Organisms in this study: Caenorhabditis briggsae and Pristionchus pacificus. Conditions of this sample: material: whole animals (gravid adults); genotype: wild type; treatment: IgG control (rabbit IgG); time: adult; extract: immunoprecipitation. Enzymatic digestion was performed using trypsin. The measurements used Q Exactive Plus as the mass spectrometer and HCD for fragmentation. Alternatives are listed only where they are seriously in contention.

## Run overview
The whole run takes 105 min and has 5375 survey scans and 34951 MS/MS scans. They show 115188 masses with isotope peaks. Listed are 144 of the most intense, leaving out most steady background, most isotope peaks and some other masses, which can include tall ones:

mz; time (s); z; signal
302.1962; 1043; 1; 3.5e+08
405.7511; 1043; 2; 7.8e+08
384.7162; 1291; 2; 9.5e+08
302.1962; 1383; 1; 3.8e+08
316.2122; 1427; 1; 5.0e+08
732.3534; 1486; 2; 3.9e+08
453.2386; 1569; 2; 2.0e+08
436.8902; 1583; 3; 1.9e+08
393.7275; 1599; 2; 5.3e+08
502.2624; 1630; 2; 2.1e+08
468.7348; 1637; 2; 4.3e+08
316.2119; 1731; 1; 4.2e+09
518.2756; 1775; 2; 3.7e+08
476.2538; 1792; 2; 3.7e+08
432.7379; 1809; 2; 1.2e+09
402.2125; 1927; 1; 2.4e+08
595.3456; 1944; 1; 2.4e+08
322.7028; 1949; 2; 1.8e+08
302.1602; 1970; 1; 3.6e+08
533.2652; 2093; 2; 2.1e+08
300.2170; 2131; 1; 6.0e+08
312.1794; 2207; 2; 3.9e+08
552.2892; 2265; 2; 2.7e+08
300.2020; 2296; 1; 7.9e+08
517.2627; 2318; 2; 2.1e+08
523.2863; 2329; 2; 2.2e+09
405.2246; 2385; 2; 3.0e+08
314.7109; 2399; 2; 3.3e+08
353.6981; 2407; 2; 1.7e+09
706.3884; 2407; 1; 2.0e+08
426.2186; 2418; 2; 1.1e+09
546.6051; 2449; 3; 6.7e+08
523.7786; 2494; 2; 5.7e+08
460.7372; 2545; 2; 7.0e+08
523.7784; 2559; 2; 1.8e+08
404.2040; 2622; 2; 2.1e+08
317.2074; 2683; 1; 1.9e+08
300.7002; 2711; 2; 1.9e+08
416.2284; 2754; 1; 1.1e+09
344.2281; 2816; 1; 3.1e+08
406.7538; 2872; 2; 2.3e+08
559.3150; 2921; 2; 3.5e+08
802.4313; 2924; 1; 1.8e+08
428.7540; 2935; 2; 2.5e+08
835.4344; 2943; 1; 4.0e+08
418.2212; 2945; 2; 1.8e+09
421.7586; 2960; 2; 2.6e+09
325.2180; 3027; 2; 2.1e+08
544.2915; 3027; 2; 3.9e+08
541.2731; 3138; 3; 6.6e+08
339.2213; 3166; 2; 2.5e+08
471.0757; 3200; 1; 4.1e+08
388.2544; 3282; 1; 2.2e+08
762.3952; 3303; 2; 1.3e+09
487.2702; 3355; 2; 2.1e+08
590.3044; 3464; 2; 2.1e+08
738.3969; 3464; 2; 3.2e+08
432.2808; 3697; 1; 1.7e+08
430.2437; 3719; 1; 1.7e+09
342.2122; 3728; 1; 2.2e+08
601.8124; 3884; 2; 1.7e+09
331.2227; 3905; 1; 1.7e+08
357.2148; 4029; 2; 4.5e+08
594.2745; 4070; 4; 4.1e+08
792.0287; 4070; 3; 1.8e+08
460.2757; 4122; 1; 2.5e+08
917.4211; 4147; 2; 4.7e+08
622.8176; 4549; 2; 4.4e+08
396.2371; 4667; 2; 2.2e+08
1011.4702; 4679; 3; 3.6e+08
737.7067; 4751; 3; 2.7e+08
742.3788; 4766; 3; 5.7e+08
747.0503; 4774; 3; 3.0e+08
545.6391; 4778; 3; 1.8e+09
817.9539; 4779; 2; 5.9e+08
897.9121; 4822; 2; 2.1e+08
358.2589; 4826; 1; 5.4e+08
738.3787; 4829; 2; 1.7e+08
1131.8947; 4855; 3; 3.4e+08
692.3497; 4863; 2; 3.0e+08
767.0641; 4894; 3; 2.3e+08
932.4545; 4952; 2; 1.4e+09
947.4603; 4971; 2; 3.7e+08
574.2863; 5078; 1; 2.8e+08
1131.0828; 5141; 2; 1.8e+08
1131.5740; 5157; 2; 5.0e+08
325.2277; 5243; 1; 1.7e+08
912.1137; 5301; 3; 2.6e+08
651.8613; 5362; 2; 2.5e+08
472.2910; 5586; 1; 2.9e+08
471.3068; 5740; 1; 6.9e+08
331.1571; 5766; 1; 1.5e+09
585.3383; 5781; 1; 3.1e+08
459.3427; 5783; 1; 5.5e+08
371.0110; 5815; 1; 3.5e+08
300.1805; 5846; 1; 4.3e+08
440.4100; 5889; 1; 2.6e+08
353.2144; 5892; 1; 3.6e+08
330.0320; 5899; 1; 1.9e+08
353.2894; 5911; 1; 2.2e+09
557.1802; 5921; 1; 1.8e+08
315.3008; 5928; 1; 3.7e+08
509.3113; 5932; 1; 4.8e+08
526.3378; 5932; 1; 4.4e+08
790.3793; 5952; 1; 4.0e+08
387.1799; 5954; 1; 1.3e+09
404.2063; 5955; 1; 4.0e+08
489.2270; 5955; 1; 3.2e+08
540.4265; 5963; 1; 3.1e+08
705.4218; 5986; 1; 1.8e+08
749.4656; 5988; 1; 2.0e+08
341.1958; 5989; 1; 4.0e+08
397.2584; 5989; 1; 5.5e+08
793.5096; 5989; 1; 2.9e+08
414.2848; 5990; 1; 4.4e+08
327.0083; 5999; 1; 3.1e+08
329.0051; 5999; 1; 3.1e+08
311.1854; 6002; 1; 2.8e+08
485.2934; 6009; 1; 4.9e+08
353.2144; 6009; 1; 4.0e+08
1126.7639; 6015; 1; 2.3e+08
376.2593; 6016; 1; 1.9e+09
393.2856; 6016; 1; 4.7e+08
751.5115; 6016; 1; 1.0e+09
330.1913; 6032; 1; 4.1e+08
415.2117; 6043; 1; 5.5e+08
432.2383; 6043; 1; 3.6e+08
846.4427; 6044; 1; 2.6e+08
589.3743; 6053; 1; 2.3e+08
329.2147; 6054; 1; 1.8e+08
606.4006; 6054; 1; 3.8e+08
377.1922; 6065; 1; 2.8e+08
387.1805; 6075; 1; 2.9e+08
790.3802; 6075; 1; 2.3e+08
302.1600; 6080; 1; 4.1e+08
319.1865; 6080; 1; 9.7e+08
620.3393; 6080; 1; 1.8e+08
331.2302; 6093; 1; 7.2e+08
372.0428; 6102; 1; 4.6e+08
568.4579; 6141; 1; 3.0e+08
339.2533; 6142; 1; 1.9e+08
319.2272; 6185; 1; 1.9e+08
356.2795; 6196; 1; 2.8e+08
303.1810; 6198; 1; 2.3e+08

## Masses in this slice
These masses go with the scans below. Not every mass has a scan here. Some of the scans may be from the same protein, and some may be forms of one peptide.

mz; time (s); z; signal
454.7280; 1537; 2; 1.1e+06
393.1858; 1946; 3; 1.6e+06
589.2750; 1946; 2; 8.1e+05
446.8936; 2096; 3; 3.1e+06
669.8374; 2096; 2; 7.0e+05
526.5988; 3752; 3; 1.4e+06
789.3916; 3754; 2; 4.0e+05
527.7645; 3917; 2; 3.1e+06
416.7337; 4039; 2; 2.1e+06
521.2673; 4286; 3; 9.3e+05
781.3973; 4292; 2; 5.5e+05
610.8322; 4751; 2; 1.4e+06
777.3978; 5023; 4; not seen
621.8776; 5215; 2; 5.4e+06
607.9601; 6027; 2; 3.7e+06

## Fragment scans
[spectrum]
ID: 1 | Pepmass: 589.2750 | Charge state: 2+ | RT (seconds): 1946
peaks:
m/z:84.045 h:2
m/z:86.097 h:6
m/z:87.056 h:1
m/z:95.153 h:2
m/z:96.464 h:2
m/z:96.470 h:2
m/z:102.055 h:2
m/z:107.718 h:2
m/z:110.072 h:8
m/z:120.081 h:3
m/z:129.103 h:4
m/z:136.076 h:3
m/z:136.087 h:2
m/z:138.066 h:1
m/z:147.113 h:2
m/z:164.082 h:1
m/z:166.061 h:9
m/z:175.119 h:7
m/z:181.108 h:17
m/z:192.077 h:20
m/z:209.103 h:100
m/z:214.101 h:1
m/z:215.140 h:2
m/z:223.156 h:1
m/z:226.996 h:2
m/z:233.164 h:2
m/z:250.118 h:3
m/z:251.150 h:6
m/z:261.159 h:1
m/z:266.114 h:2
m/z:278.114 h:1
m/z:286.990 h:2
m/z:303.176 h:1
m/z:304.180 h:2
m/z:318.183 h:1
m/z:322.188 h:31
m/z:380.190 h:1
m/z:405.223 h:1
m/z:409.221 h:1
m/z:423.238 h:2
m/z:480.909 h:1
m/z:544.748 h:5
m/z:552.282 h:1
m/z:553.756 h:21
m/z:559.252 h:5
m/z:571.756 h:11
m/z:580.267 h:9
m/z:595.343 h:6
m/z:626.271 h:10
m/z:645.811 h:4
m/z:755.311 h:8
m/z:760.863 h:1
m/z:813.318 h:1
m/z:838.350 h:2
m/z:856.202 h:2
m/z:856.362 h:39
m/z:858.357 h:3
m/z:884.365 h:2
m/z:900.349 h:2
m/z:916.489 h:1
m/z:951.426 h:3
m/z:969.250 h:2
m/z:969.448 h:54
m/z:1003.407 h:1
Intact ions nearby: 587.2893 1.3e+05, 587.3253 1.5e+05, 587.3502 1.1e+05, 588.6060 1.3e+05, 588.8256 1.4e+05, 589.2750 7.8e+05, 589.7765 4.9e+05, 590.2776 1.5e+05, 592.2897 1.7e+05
Sequences that fit: {"AHLTEGC[Carbamidomethyl]SFR": "99%"}
Protein: Rps-27 (rps-27, A6YNH6, Pristionchus pacificus)
Peak labels:
175.119 → y1+
409.221 → y3+
626.271 → y5+
755.311 → y6+
969.448 → y8+
553.756 → y9++
209.103 → b2+
322.188 → b3+
423.238 → b4+
552.282 → b5+
856.362 → b8+
544.748 → y9-H2O++
304.180 → b3-H2O+
405.223 → b4-H2O+
838.350 → b8-H2O+
181.108 → a2+
580.267 → precursor-H2O++
215.140 → internal LT
223.156 → internal HL-CO
251.150 → internal HL
84.045 → imm(E-H2O)
86.097 → imm(L/I)
102.055 → imm(E)
110.072 → imm(H)
120.081 → imm(F)

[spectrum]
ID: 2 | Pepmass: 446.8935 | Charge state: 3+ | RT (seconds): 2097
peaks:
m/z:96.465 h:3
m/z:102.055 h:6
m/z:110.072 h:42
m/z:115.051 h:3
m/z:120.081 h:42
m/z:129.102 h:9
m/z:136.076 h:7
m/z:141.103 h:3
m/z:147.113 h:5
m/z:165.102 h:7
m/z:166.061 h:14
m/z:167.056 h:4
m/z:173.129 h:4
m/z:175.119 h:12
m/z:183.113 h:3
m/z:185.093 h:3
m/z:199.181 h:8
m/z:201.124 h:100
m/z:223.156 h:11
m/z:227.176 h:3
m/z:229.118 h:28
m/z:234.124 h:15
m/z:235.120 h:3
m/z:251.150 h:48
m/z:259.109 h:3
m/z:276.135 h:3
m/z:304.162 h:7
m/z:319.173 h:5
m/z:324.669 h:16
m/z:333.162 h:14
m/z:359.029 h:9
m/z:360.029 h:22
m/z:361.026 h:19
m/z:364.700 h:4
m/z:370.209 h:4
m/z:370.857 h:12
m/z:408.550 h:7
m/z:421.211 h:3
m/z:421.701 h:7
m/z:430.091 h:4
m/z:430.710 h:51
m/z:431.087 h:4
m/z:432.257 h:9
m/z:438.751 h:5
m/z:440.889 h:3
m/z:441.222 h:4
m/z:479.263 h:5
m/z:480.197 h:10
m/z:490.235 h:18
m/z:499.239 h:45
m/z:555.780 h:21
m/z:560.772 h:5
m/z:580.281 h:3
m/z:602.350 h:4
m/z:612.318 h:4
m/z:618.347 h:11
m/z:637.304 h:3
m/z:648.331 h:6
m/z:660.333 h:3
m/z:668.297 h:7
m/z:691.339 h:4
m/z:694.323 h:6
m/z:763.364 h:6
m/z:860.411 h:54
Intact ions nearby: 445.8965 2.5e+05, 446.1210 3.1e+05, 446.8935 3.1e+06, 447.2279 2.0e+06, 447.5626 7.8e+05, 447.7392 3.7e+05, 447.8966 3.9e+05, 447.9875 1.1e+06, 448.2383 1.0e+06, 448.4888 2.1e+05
Sequences that fit: {"DLLHPDSEKER": "99%"}
Protein: Rps-27 (rps-27, A6YNH6, Pristionchus pacificus)
Peak labels:
175.119 → y1+
304.162 → y2+
432.257 → y3+
648.331 → y5+
324.669 → y5++
763.364 → y6+
860.411 → y7+
430.710 → y7++
499.239 → y8++
333.162 → y8+++
555.780 → y9++
370.857 → y9+++
612.318 → y10++
408.550 → y10+++
229.118 → b2+
479.263 → b4+
691.339 → b6+
421.701 → y7-H2O++
490.235 → y8-H2O++
201.124 → a2+
440.889 → precursor-H2O+++
441.222 → precursor-NH3+++
199.181 → internal LL-CO
223.156 → internal LH-CO
227.176 → internal LL
235.120 → internal HP
251.150 → internal LH
102.055 → imm(E)
110.072 → imm(H)

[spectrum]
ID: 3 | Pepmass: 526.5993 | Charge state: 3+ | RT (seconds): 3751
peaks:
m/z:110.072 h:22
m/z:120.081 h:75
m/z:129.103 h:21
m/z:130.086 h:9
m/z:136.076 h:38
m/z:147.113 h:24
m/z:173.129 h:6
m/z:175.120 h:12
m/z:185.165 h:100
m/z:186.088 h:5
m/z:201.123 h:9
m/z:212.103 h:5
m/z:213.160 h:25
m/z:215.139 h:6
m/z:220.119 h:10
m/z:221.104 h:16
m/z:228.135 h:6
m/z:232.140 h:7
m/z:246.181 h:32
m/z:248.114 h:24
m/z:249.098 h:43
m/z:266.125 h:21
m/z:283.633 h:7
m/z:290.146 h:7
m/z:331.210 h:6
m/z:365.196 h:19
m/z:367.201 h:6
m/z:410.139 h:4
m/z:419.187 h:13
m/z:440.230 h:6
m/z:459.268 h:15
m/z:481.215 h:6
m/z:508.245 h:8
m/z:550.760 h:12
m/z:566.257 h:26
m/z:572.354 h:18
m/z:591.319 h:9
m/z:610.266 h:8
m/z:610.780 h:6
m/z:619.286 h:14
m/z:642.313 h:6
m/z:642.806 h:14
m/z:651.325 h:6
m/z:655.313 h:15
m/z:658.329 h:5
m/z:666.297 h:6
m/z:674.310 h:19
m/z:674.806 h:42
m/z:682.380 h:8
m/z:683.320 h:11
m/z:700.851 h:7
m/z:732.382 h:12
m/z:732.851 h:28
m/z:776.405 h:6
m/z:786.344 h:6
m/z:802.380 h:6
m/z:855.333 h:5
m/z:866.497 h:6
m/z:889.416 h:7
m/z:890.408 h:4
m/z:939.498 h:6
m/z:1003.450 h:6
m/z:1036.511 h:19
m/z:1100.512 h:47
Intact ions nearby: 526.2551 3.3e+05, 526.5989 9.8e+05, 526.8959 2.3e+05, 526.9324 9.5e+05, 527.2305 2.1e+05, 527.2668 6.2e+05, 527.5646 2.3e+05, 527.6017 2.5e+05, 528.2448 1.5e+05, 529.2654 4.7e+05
Sequences that fit: {"LVQHPNSFFM[Oxidation]DVK": "99%"}
Protein: Rps-27 (rps-27, A6YNH6, Pristionchus pacificus)
Peak labels:
147.113 → y1+
246.181 → y2+
508.245 → y4+
655.313 → y5+
802.380 → y6+
889.416 → y7+
1003.450 → y8+
1100.512 → y9+
550.760 → y9++
619.286 → y10++
683.320 → y11++
732.851 → y12++
213.160 → b2+
776.405 → b7+
129.103 → y1-H2O+
130.086 → y1-NH3+
1036.511 → y9-CH4SO+
610.780 → y10-NH3++
674.310 → y11-H2O++
674.806 → y11-NH3++
700.851 → y12-CH4SO++
185.165 → a2+
212.103 → internal PN
228.135 → internal VQ
266.125 → internal QH
365.196 → internal VQH
410.139 → internal FM[Oxidation]D
110.072 → imm(H)
120.081 → imm(F)

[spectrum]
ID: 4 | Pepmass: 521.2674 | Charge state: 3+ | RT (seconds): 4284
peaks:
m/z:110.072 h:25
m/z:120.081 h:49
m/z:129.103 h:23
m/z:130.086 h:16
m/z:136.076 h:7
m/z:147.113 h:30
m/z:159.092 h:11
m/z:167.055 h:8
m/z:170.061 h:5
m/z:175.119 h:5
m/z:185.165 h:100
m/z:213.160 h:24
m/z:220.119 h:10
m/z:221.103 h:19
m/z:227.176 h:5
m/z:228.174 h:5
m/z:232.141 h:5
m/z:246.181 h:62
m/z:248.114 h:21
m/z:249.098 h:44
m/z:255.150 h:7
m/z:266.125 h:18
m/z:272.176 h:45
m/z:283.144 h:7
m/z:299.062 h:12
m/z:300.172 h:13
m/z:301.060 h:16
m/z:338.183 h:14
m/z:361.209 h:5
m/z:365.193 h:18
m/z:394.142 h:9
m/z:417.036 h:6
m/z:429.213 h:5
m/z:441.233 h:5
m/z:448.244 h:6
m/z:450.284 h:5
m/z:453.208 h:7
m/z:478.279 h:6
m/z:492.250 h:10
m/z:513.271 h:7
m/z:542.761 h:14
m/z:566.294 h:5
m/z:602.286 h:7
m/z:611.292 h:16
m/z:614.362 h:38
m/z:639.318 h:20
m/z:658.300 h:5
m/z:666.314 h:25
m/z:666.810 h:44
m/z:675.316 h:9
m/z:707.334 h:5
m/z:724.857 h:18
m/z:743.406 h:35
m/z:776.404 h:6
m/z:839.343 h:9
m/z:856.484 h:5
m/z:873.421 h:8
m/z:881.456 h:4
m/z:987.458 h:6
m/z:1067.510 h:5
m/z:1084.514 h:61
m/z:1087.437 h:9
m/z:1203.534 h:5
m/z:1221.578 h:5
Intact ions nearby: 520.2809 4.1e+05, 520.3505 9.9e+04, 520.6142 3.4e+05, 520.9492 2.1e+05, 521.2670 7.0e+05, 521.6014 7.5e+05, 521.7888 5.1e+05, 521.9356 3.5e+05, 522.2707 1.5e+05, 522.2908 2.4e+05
Against scan 3, this peptide measures about 16.00 Da lighter. Recurring here: that scan's b2+, b7+, y1+ and y2+. Moved by the same mass: scan 3's y4+ to 492.250, y5+ to 639.318, y7+ to 873.421, y8+ to 987.458, y9+ to 1084.514.
Sequences that fit: {"LVQHPNSFFMDVK": "99%"}
Protein: Rps-27 (rps-27, A6YNH6, Pristionchus pacificus)
Peak labels:
147.113 → y1+
246.181 → y2+
361.209 → y3+
492.250 → y4+
639.318 → y5+
873.421 → y7+
987.458 → y8+
1084.514 → y9+
542.761 → y9++
1221.578 → y10+
611.292 → y10++
675.316 → y11++
724.857 → y12++
213.160 → b2+
478.279 → b4+
776.404 → b7+
129.103 → y1-H2O+
130.086 → y1-NH3+
602.286 → y10-H2O++
666.314 → y11-H2O++
666.810 → y11-NH3++
185.165 → a2+
450.284 → a4+
266.125 → internal QH
365.193 → internal VQH
394.142 → internal FMD
110.072 → imm(H)
120.081 → imm(F)
Likely also present: WIEPTALGR/2 at m/z 521.79, with y1+ 175.119, y2+ 232.141, b2+ 300.172, b3+ 429.213, y6+ 614.362, y7+ 743.406, y8+ 856.484

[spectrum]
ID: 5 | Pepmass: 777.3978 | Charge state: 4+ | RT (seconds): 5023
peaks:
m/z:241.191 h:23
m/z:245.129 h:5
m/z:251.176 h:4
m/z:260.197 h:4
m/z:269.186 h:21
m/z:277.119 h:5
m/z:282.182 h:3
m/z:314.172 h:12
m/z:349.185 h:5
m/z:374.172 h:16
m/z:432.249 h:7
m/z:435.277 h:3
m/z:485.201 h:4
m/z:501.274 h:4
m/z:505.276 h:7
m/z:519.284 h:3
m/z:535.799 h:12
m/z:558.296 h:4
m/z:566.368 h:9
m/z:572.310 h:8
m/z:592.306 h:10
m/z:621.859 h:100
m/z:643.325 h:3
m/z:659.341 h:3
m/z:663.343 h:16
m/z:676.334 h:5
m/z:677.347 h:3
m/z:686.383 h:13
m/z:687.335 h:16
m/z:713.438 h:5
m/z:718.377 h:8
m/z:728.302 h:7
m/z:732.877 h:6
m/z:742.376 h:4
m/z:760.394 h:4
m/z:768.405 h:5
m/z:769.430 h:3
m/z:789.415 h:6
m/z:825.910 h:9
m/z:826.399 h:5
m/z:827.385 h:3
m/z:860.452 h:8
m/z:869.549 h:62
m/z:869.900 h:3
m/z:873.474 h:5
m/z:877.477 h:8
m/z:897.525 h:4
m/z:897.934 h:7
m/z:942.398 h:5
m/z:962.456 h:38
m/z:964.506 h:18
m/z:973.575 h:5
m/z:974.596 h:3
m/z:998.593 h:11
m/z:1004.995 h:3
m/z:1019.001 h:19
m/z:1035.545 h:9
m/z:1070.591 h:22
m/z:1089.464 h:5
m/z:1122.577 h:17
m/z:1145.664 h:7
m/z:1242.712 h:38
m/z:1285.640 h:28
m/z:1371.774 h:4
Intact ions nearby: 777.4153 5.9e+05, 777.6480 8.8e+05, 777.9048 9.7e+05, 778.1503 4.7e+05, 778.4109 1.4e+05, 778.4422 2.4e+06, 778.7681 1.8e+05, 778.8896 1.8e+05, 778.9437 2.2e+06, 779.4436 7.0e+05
Sequences that fit: {"TRPGDRPEEDVVIADSGELPLAAPFETPK": "90%"}
Protein: Peptidyl-prolyl cis-trans isomerase (WBGene00108033, A0A2A6CYC9, Pristionchus pacificus)
Peak labels:
718.377 → y6+
789.415 → y7+
860.452 → y8+
1070.591 → y10+
535.799 → y10++
676.334 → b12++
732.877 → b13++
825.910 → b15++
897.934 → b17++
962.456 → b18++
1019.001 → b19++
282.182 → internal PLA
314.172 → internal DVV
374.172 → internal PFE

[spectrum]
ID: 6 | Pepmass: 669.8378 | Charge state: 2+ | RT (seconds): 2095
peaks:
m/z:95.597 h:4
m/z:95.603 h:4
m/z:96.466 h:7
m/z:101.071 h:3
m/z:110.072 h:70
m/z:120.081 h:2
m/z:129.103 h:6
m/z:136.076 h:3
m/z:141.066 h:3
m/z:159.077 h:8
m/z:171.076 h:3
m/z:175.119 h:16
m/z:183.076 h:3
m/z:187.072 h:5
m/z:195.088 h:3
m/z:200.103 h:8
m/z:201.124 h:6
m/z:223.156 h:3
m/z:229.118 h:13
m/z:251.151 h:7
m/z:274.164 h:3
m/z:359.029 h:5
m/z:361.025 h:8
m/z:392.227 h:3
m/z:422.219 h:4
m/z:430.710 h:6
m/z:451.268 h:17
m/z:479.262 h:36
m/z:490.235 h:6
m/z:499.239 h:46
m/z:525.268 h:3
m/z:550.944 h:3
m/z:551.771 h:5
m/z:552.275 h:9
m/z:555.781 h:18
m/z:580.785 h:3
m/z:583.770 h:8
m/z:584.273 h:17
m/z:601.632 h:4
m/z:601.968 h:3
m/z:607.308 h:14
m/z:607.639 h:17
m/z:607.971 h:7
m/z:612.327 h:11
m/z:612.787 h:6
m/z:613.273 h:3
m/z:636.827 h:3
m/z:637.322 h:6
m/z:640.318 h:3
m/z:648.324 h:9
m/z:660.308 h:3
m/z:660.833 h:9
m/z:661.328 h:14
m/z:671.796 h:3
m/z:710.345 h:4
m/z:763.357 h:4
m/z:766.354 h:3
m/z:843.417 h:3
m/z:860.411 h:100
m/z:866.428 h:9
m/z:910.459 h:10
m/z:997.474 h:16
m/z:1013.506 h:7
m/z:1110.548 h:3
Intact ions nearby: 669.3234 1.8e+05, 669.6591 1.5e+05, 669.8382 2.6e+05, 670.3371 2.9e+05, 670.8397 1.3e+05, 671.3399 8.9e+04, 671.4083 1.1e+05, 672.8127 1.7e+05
The same neutral mass as scan 2, at another charge and at about the same time. The peaks in common include that scan's y1+, y5+, y6+, y7+, y7++, y8++, y9++ and y10++.
Sequences that fit: {"DLLHPDSEKER": "99%"}
Protein: Rps-27 (rps-27, A6YNH6, Pristionchus pacificus)
Peak labels:
175.119 → y1+
648.324 → y5+
763.357 → y6+
860.411 → y7+
430.710 → y7++
997.474 → y8+
499.239 → y8++
1110.548 → y9+
555.781 → y9++
612.327 → y10++
229.118 → b2+
479.262 → b4+
490.235 → y8-H2O++
201.124 → a2+
451.268 → a4+
660.833 → precursor-H2O++
661.328 → precursor-NH3++
223.156 → internal LH-CO
251.151 → internal LH
110.072 → imm(H)

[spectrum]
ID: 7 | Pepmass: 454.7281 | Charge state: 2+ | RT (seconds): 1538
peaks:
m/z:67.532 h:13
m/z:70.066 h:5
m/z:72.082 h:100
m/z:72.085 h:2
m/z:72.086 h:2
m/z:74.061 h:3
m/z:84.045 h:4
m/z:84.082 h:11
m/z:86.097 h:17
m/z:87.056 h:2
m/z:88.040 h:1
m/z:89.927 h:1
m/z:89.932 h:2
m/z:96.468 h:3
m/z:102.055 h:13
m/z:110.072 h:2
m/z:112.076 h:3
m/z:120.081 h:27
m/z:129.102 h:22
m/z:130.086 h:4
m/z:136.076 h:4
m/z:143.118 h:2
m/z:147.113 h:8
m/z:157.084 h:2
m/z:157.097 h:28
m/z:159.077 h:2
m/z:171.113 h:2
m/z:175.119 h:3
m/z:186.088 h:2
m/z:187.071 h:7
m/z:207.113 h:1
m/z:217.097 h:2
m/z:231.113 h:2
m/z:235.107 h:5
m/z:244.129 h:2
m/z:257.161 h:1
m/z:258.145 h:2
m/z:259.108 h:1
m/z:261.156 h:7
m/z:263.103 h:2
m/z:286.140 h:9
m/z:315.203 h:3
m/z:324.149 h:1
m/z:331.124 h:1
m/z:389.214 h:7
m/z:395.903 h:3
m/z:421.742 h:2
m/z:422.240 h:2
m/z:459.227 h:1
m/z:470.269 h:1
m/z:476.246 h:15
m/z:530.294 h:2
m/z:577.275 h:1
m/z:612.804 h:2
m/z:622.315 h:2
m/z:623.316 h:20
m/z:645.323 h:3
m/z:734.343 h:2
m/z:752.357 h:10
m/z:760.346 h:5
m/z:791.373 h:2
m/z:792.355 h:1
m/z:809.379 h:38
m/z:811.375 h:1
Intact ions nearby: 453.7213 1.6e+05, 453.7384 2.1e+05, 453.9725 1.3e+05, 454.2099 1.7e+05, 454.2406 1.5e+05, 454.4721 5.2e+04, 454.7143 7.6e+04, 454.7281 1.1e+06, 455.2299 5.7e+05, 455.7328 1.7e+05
Sequences that fit: none found

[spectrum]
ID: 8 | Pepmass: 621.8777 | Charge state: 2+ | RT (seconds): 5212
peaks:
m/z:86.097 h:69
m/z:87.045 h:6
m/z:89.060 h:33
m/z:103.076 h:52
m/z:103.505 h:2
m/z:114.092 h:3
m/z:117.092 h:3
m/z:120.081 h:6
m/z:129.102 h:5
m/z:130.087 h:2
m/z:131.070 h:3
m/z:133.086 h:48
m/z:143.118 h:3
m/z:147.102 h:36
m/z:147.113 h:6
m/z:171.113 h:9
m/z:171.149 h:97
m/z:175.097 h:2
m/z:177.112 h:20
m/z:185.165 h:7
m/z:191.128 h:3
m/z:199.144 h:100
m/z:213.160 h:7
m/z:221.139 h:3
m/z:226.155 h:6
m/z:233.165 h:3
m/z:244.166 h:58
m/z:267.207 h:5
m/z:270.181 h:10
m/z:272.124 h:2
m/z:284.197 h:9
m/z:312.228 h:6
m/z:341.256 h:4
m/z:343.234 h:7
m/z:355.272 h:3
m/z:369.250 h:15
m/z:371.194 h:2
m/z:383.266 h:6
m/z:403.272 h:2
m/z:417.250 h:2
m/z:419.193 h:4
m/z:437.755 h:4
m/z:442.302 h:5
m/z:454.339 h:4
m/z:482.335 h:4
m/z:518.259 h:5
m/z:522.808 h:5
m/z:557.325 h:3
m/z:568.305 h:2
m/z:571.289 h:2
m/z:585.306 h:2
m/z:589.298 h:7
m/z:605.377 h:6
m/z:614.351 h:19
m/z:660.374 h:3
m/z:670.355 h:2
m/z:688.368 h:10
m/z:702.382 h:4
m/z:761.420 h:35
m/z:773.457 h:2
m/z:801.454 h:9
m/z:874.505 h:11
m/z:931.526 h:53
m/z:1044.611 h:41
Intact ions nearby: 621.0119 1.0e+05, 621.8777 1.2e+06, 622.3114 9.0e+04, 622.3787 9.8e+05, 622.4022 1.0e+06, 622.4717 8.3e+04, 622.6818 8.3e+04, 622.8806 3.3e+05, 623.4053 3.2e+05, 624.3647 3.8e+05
Sequences that fit: {"VVIGLFGDVVPK": "99%"}
Protein: Peptidyl-prolyl cis-trans isomerase (WBGene00108033, A0A2A6CYC9, Pristionchus pacificus)
Peak labels:
147.113 → y1+
244.166 → y2+
343.234 → y3+
442.302 → y4+
557.325 → y5+
614.351 → y6+
761.420 → y7+
874.505 → y8+
437.755 → y8++
931.526 → y9+
1044.611 → y10+
522.808 → y10++
199.144 → b2+
312.228 → b3+
369.250 → b4+
482.335 → b5+
801.454 → b8+
129.102 → y1-H2O+
130.087 → y1-NH3+
226.155 → y2-H2O+
171.149 → a2+
341.256 → a4+
454.339 → a5+
773.457 → a8+
143.118 → internal IG-CO
171.113 → internal IG
185.165 → internal VI-CO
213.160 → internal VI
270.181 → internal VIG
272.124 → internal GDV
284.197 → internal IGL
371.194 → internal GDVV
383.266 → internal VIGL
419.193 → internal FGDV
86.097 → imm(L/I)
120.081 → imm(F)

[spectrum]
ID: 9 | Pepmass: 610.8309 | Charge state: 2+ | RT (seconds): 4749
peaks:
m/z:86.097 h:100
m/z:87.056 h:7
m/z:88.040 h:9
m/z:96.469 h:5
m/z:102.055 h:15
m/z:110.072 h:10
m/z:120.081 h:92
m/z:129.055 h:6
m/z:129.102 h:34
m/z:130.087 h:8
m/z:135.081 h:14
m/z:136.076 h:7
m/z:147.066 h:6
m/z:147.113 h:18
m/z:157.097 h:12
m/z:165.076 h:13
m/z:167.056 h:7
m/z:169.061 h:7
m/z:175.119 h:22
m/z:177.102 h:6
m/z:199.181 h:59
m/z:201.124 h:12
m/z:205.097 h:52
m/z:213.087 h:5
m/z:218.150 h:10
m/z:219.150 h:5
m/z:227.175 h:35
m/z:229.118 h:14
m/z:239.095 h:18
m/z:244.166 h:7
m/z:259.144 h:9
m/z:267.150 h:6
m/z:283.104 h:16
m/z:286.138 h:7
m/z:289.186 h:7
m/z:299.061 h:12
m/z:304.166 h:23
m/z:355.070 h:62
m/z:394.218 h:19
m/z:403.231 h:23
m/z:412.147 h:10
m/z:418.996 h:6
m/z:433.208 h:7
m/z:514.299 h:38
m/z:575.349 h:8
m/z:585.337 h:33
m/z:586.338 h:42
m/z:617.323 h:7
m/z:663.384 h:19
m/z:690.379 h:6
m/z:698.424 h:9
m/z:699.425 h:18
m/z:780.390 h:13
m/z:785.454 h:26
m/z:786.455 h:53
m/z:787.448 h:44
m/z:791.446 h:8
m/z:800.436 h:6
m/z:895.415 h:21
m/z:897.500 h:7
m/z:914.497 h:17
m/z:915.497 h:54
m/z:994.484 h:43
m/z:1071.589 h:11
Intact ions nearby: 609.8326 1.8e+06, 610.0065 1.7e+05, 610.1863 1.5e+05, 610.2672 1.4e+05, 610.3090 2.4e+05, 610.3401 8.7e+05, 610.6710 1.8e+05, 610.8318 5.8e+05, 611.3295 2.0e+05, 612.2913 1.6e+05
Sequences that fit: {"LIVDYVDEVR": "99%"}
Protein: Uncharacterized protein (WBGene00304750, A0A8R1V2V3, Pristionchus pacificus)
Peak labels:
175.119 → y1+
403.231 → y3+
617.323 → y5+
780.390 → y6+
895.415 → y7+
994.484 → y8+
227.175 → b2+
199.181 → a2+
86.097 → imm(L/I)
88.040 → imm(D)
102.055 → imm(E)
136.076 → imm(Y)
Likely also present: FGVESLAPIER/2 at m/z 609.33, with b2+ 205.097, b3+ 304.166, b4+ 433.208, y4+ 514.299, y5+ 585.337, y6+ 698.424, y7+ 785.454, b9+ 914.497

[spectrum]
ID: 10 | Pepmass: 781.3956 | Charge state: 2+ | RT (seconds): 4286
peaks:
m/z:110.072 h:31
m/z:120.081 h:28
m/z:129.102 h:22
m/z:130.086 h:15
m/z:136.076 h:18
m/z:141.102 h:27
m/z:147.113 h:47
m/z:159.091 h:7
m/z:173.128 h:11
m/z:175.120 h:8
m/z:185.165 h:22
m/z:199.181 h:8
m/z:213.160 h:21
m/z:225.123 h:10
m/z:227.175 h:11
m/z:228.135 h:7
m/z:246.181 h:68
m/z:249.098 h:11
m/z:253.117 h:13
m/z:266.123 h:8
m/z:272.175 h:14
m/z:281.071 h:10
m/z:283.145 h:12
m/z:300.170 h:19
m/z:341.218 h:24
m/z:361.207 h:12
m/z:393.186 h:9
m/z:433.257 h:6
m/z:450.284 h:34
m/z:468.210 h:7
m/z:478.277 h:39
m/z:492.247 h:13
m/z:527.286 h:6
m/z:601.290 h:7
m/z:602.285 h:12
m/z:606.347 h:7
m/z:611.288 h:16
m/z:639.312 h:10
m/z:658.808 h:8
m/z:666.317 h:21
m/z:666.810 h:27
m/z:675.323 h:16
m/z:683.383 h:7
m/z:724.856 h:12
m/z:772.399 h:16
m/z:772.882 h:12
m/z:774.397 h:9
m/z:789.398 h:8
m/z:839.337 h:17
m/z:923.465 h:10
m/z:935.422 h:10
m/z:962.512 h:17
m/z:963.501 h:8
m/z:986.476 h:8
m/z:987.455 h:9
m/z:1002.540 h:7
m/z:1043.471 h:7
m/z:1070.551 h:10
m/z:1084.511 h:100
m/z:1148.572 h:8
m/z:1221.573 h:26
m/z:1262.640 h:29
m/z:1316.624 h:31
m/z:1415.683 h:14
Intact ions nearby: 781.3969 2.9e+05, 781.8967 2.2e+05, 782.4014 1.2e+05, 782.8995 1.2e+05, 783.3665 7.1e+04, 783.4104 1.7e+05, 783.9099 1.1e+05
The same neutral mass as scan 4, at another charge and at about the same time. Shared peaks include that scan's y4+, y5+, y8+, y9+, y10+, y10++, y11++ and y12++.
Sequences that fit: {"LVQHPNSFFMDVK": "99%"}
Protein: Rps-27 (rps-27, A6YNH6, Pristionchus pacificus)
Peak labels:
147.113 → y1+
246.181 → y2+
361.207 → y3+
492.247 → y4+
639.312 → y5+
987.455 → y8+
1084.511 → y9+
1221.573 → y10+
611.288 → y10++
675.323 → y11++
724.856 → y12++
213.160 → b2+
341.218 → b3+
478.277 → b4+
923.465 → b8+
1070.551 → b9+
601.290 → b10++
1316.624 → b11+
658.808 → b11++
1415.683 → b12+
129.102 → y1-H2O+
130.086 → y1-NH3+
602.285 → y10-H2O++
666.317 → y11-H2O++
666.810 → y11-NH3++
185.165 → a2+
450.284 → a4+
772.399 → precursor-H2O++
772.882 → precursor-NH3++
228.135 → internal VQ
266.123 → internal QH
110.072 → imm(H)
120.081 → imm(F)

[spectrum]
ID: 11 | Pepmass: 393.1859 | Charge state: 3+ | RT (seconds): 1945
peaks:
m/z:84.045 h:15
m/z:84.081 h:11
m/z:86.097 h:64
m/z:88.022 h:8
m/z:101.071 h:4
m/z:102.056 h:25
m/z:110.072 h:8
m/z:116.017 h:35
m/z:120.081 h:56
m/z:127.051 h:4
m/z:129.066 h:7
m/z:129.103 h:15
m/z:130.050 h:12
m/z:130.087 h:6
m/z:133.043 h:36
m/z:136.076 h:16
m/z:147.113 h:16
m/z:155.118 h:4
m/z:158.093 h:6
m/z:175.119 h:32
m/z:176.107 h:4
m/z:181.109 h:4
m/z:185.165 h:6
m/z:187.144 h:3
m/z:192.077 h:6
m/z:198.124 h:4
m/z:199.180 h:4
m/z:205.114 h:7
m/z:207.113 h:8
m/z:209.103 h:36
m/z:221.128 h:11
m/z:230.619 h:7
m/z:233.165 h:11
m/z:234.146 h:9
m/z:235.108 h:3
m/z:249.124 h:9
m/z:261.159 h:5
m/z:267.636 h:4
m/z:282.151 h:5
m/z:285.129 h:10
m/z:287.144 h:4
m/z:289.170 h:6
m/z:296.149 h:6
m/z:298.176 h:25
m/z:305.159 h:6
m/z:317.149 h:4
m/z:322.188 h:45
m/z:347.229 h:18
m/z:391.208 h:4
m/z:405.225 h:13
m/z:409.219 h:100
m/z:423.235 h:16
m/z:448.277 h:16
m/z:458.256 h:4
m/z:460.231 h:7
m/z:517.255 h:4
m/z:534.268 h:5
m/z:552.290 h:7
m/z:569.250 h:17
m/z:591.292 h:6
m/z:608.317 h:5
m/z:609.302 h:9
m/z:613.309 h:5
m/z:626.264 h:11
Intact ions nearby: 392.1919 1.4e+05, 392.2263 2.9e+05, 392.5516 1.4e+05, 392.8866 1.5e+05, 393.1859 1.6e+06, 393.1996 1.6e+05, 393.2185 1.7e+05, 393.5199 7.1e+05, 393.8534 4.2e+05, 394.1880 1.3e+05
The same neutral mass as scan 1, at another charge and at about the same time. The peaks in common include scan 1's b2+, b3+, b4+, y1+ and y3+.
Sequences that fit: {"AHLTEGC[Carbamidomethyl]SFR": "99%"}
Protein: Rps-27 (rps-27, A6YNH6, Pristionchus pacificus)
Peak labels:
175.119 → y1+
409.219 → y3+
205.114 → y3++
569.250 → y4+
285.129 → y4++
209.103 → b2+
322.188 → b3+
423.235 → b4+
609.302 → b6+
158.093 → y1-NH3+
391.208 → y3-H2O+
405.225 → b4-H2O+
534.268 → b5-H2O+
267.636 → b5-H2O++
591.292 → b6-H2O+
296.149 → b6-H2O++
181.109 → a2+
207.113 → internal SF-CO
235.108 → internal SF
84.045 → imm(E-H2O)
86.097 → imm(L/I)
102.056 → imm(E)
110.072 → imm(H)
120.081 → imm(F)
133.043 → imm(C(cam))

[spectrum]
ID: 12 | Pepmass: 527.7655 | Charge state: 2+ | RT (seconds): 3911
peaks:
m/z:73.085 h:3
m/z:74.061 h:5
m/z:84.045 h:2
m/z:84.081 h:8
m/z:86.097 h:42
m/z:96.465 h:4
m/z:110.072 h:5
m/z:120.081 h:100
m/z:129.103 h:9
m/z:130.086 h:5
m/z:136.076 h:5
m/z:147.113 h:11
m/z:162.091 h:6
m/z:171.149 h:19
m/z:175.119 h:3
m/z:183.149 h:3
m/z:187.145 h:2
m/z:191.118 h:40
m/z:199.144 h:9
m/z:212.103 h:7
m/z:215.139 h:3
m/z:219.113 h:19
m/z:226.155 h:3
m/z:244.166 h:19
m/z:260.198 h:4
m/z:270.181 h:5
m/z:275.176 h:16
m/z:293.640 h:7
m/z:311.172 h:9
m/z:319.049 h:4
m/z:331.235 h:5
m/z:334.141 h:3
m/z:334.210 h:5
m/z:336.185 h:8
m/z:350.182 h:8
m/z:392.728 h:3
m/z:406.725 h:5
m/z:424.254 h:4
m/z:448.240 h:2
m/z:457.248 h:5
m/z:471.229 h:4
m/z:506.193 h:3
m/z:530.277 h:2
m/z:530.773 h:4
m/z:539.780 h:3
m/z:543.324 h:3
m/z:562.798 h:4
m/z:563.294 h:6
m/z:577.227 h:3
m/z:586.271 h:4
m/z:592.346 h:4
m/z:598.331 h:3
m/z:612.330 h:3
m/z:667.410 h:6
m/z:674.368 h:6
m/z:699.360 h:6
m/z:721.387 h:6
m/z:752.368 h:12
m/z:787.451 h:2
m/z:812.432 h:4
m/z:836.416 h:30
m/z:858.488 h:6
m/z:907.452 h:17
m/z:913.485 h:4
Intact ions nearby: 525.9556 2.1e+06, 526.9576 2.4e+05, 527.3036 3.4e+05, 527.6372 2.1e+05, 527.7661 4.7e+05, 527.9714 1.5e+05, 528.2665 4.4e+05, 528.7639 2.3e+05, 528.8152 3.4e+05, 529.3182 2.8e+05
Sequences that fit: {"FADENFALK": "99%"}
Protein: Peptidyl-prolyl cis-trans isomerase (WBGene00108033, A0A2A6CYC9, Pristionchus pacificus)
Peak labels:
147.113 → y1+
260.198 → y2+
331.235 → y3+
592.346 → y5+
721.387 → y6+
836.416 → y7+
907.452 → y8+
219.113 → b2+
334.141 → b3+
577.227 → b5+
129.103 → y1-H2O+
130.086 → y1-NH3+
191.118 → a2+
506.193 → internal DENF
84.045 → imm(E-H2O)
84.081 → imm(K-NH3)
86.097 → imm(L/I)
120.081 → imm(F)

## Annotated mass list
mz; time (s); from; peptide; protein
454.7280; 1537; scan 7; unknown; -
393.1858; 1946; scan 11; AHLTEGC[Carbamidomethyl]SFR; rps-27
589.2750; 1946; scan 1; AHLTEGC[Carbamidomethyl]SFR; rps-27
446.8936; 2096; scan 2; DLLHPDSEKER; rps-27
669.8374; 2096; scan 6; DLLHPDSEKER; rps-27
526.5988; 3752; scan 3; LVQHPNSFFM[Oxidation]DVK; rps-27
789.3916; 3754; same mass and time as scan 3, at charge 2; LVQHPNSFFM[Oxidation]DVK; rps-27
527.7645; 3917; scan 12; FADENFALK; Peptidyl-prolyl cis-trans isomerase (A0A2A6CYC9)
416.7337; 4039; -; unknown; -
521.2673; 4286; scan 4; LVQHPNSFFMDVK; rps-27
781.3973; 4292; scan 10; LVQHPNSFFMDVK; rps-27
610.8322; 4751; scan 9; LIVDYVDEVR; Uncharacterized protein (A0A8R1V2V3)
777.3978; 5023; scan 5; TRPGDRPEEDVVIADSGELPLAAPFETPK; Peptidyl-prolyl cis-trans isomerase (A0A2A6CYC9)
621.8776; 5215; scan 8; VVIGLFGDVVPK; Peptidyl-prolyl cis-trans isomerase (A0A2A6CYC9)
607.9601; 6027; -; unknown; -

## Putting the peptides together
- Scans 1, 2, 3, 4, 6, 10 and 11: 3 peptides of Rps-27 (rps-27, A6YNH6, Pristionchus pacificus). These scans cover residues 6-16, 24-36 and 71-80 of its 84 residues.
- Scans 5, 8 and 12: 3 peptides of Peptidyl-prolyl cis-trans isomerase (WBGene00108033, A0A2A6CYC9, Pristionchus pacificus). These scans cover residues 54-65, 117-125 and 181-209 of its 213 residues.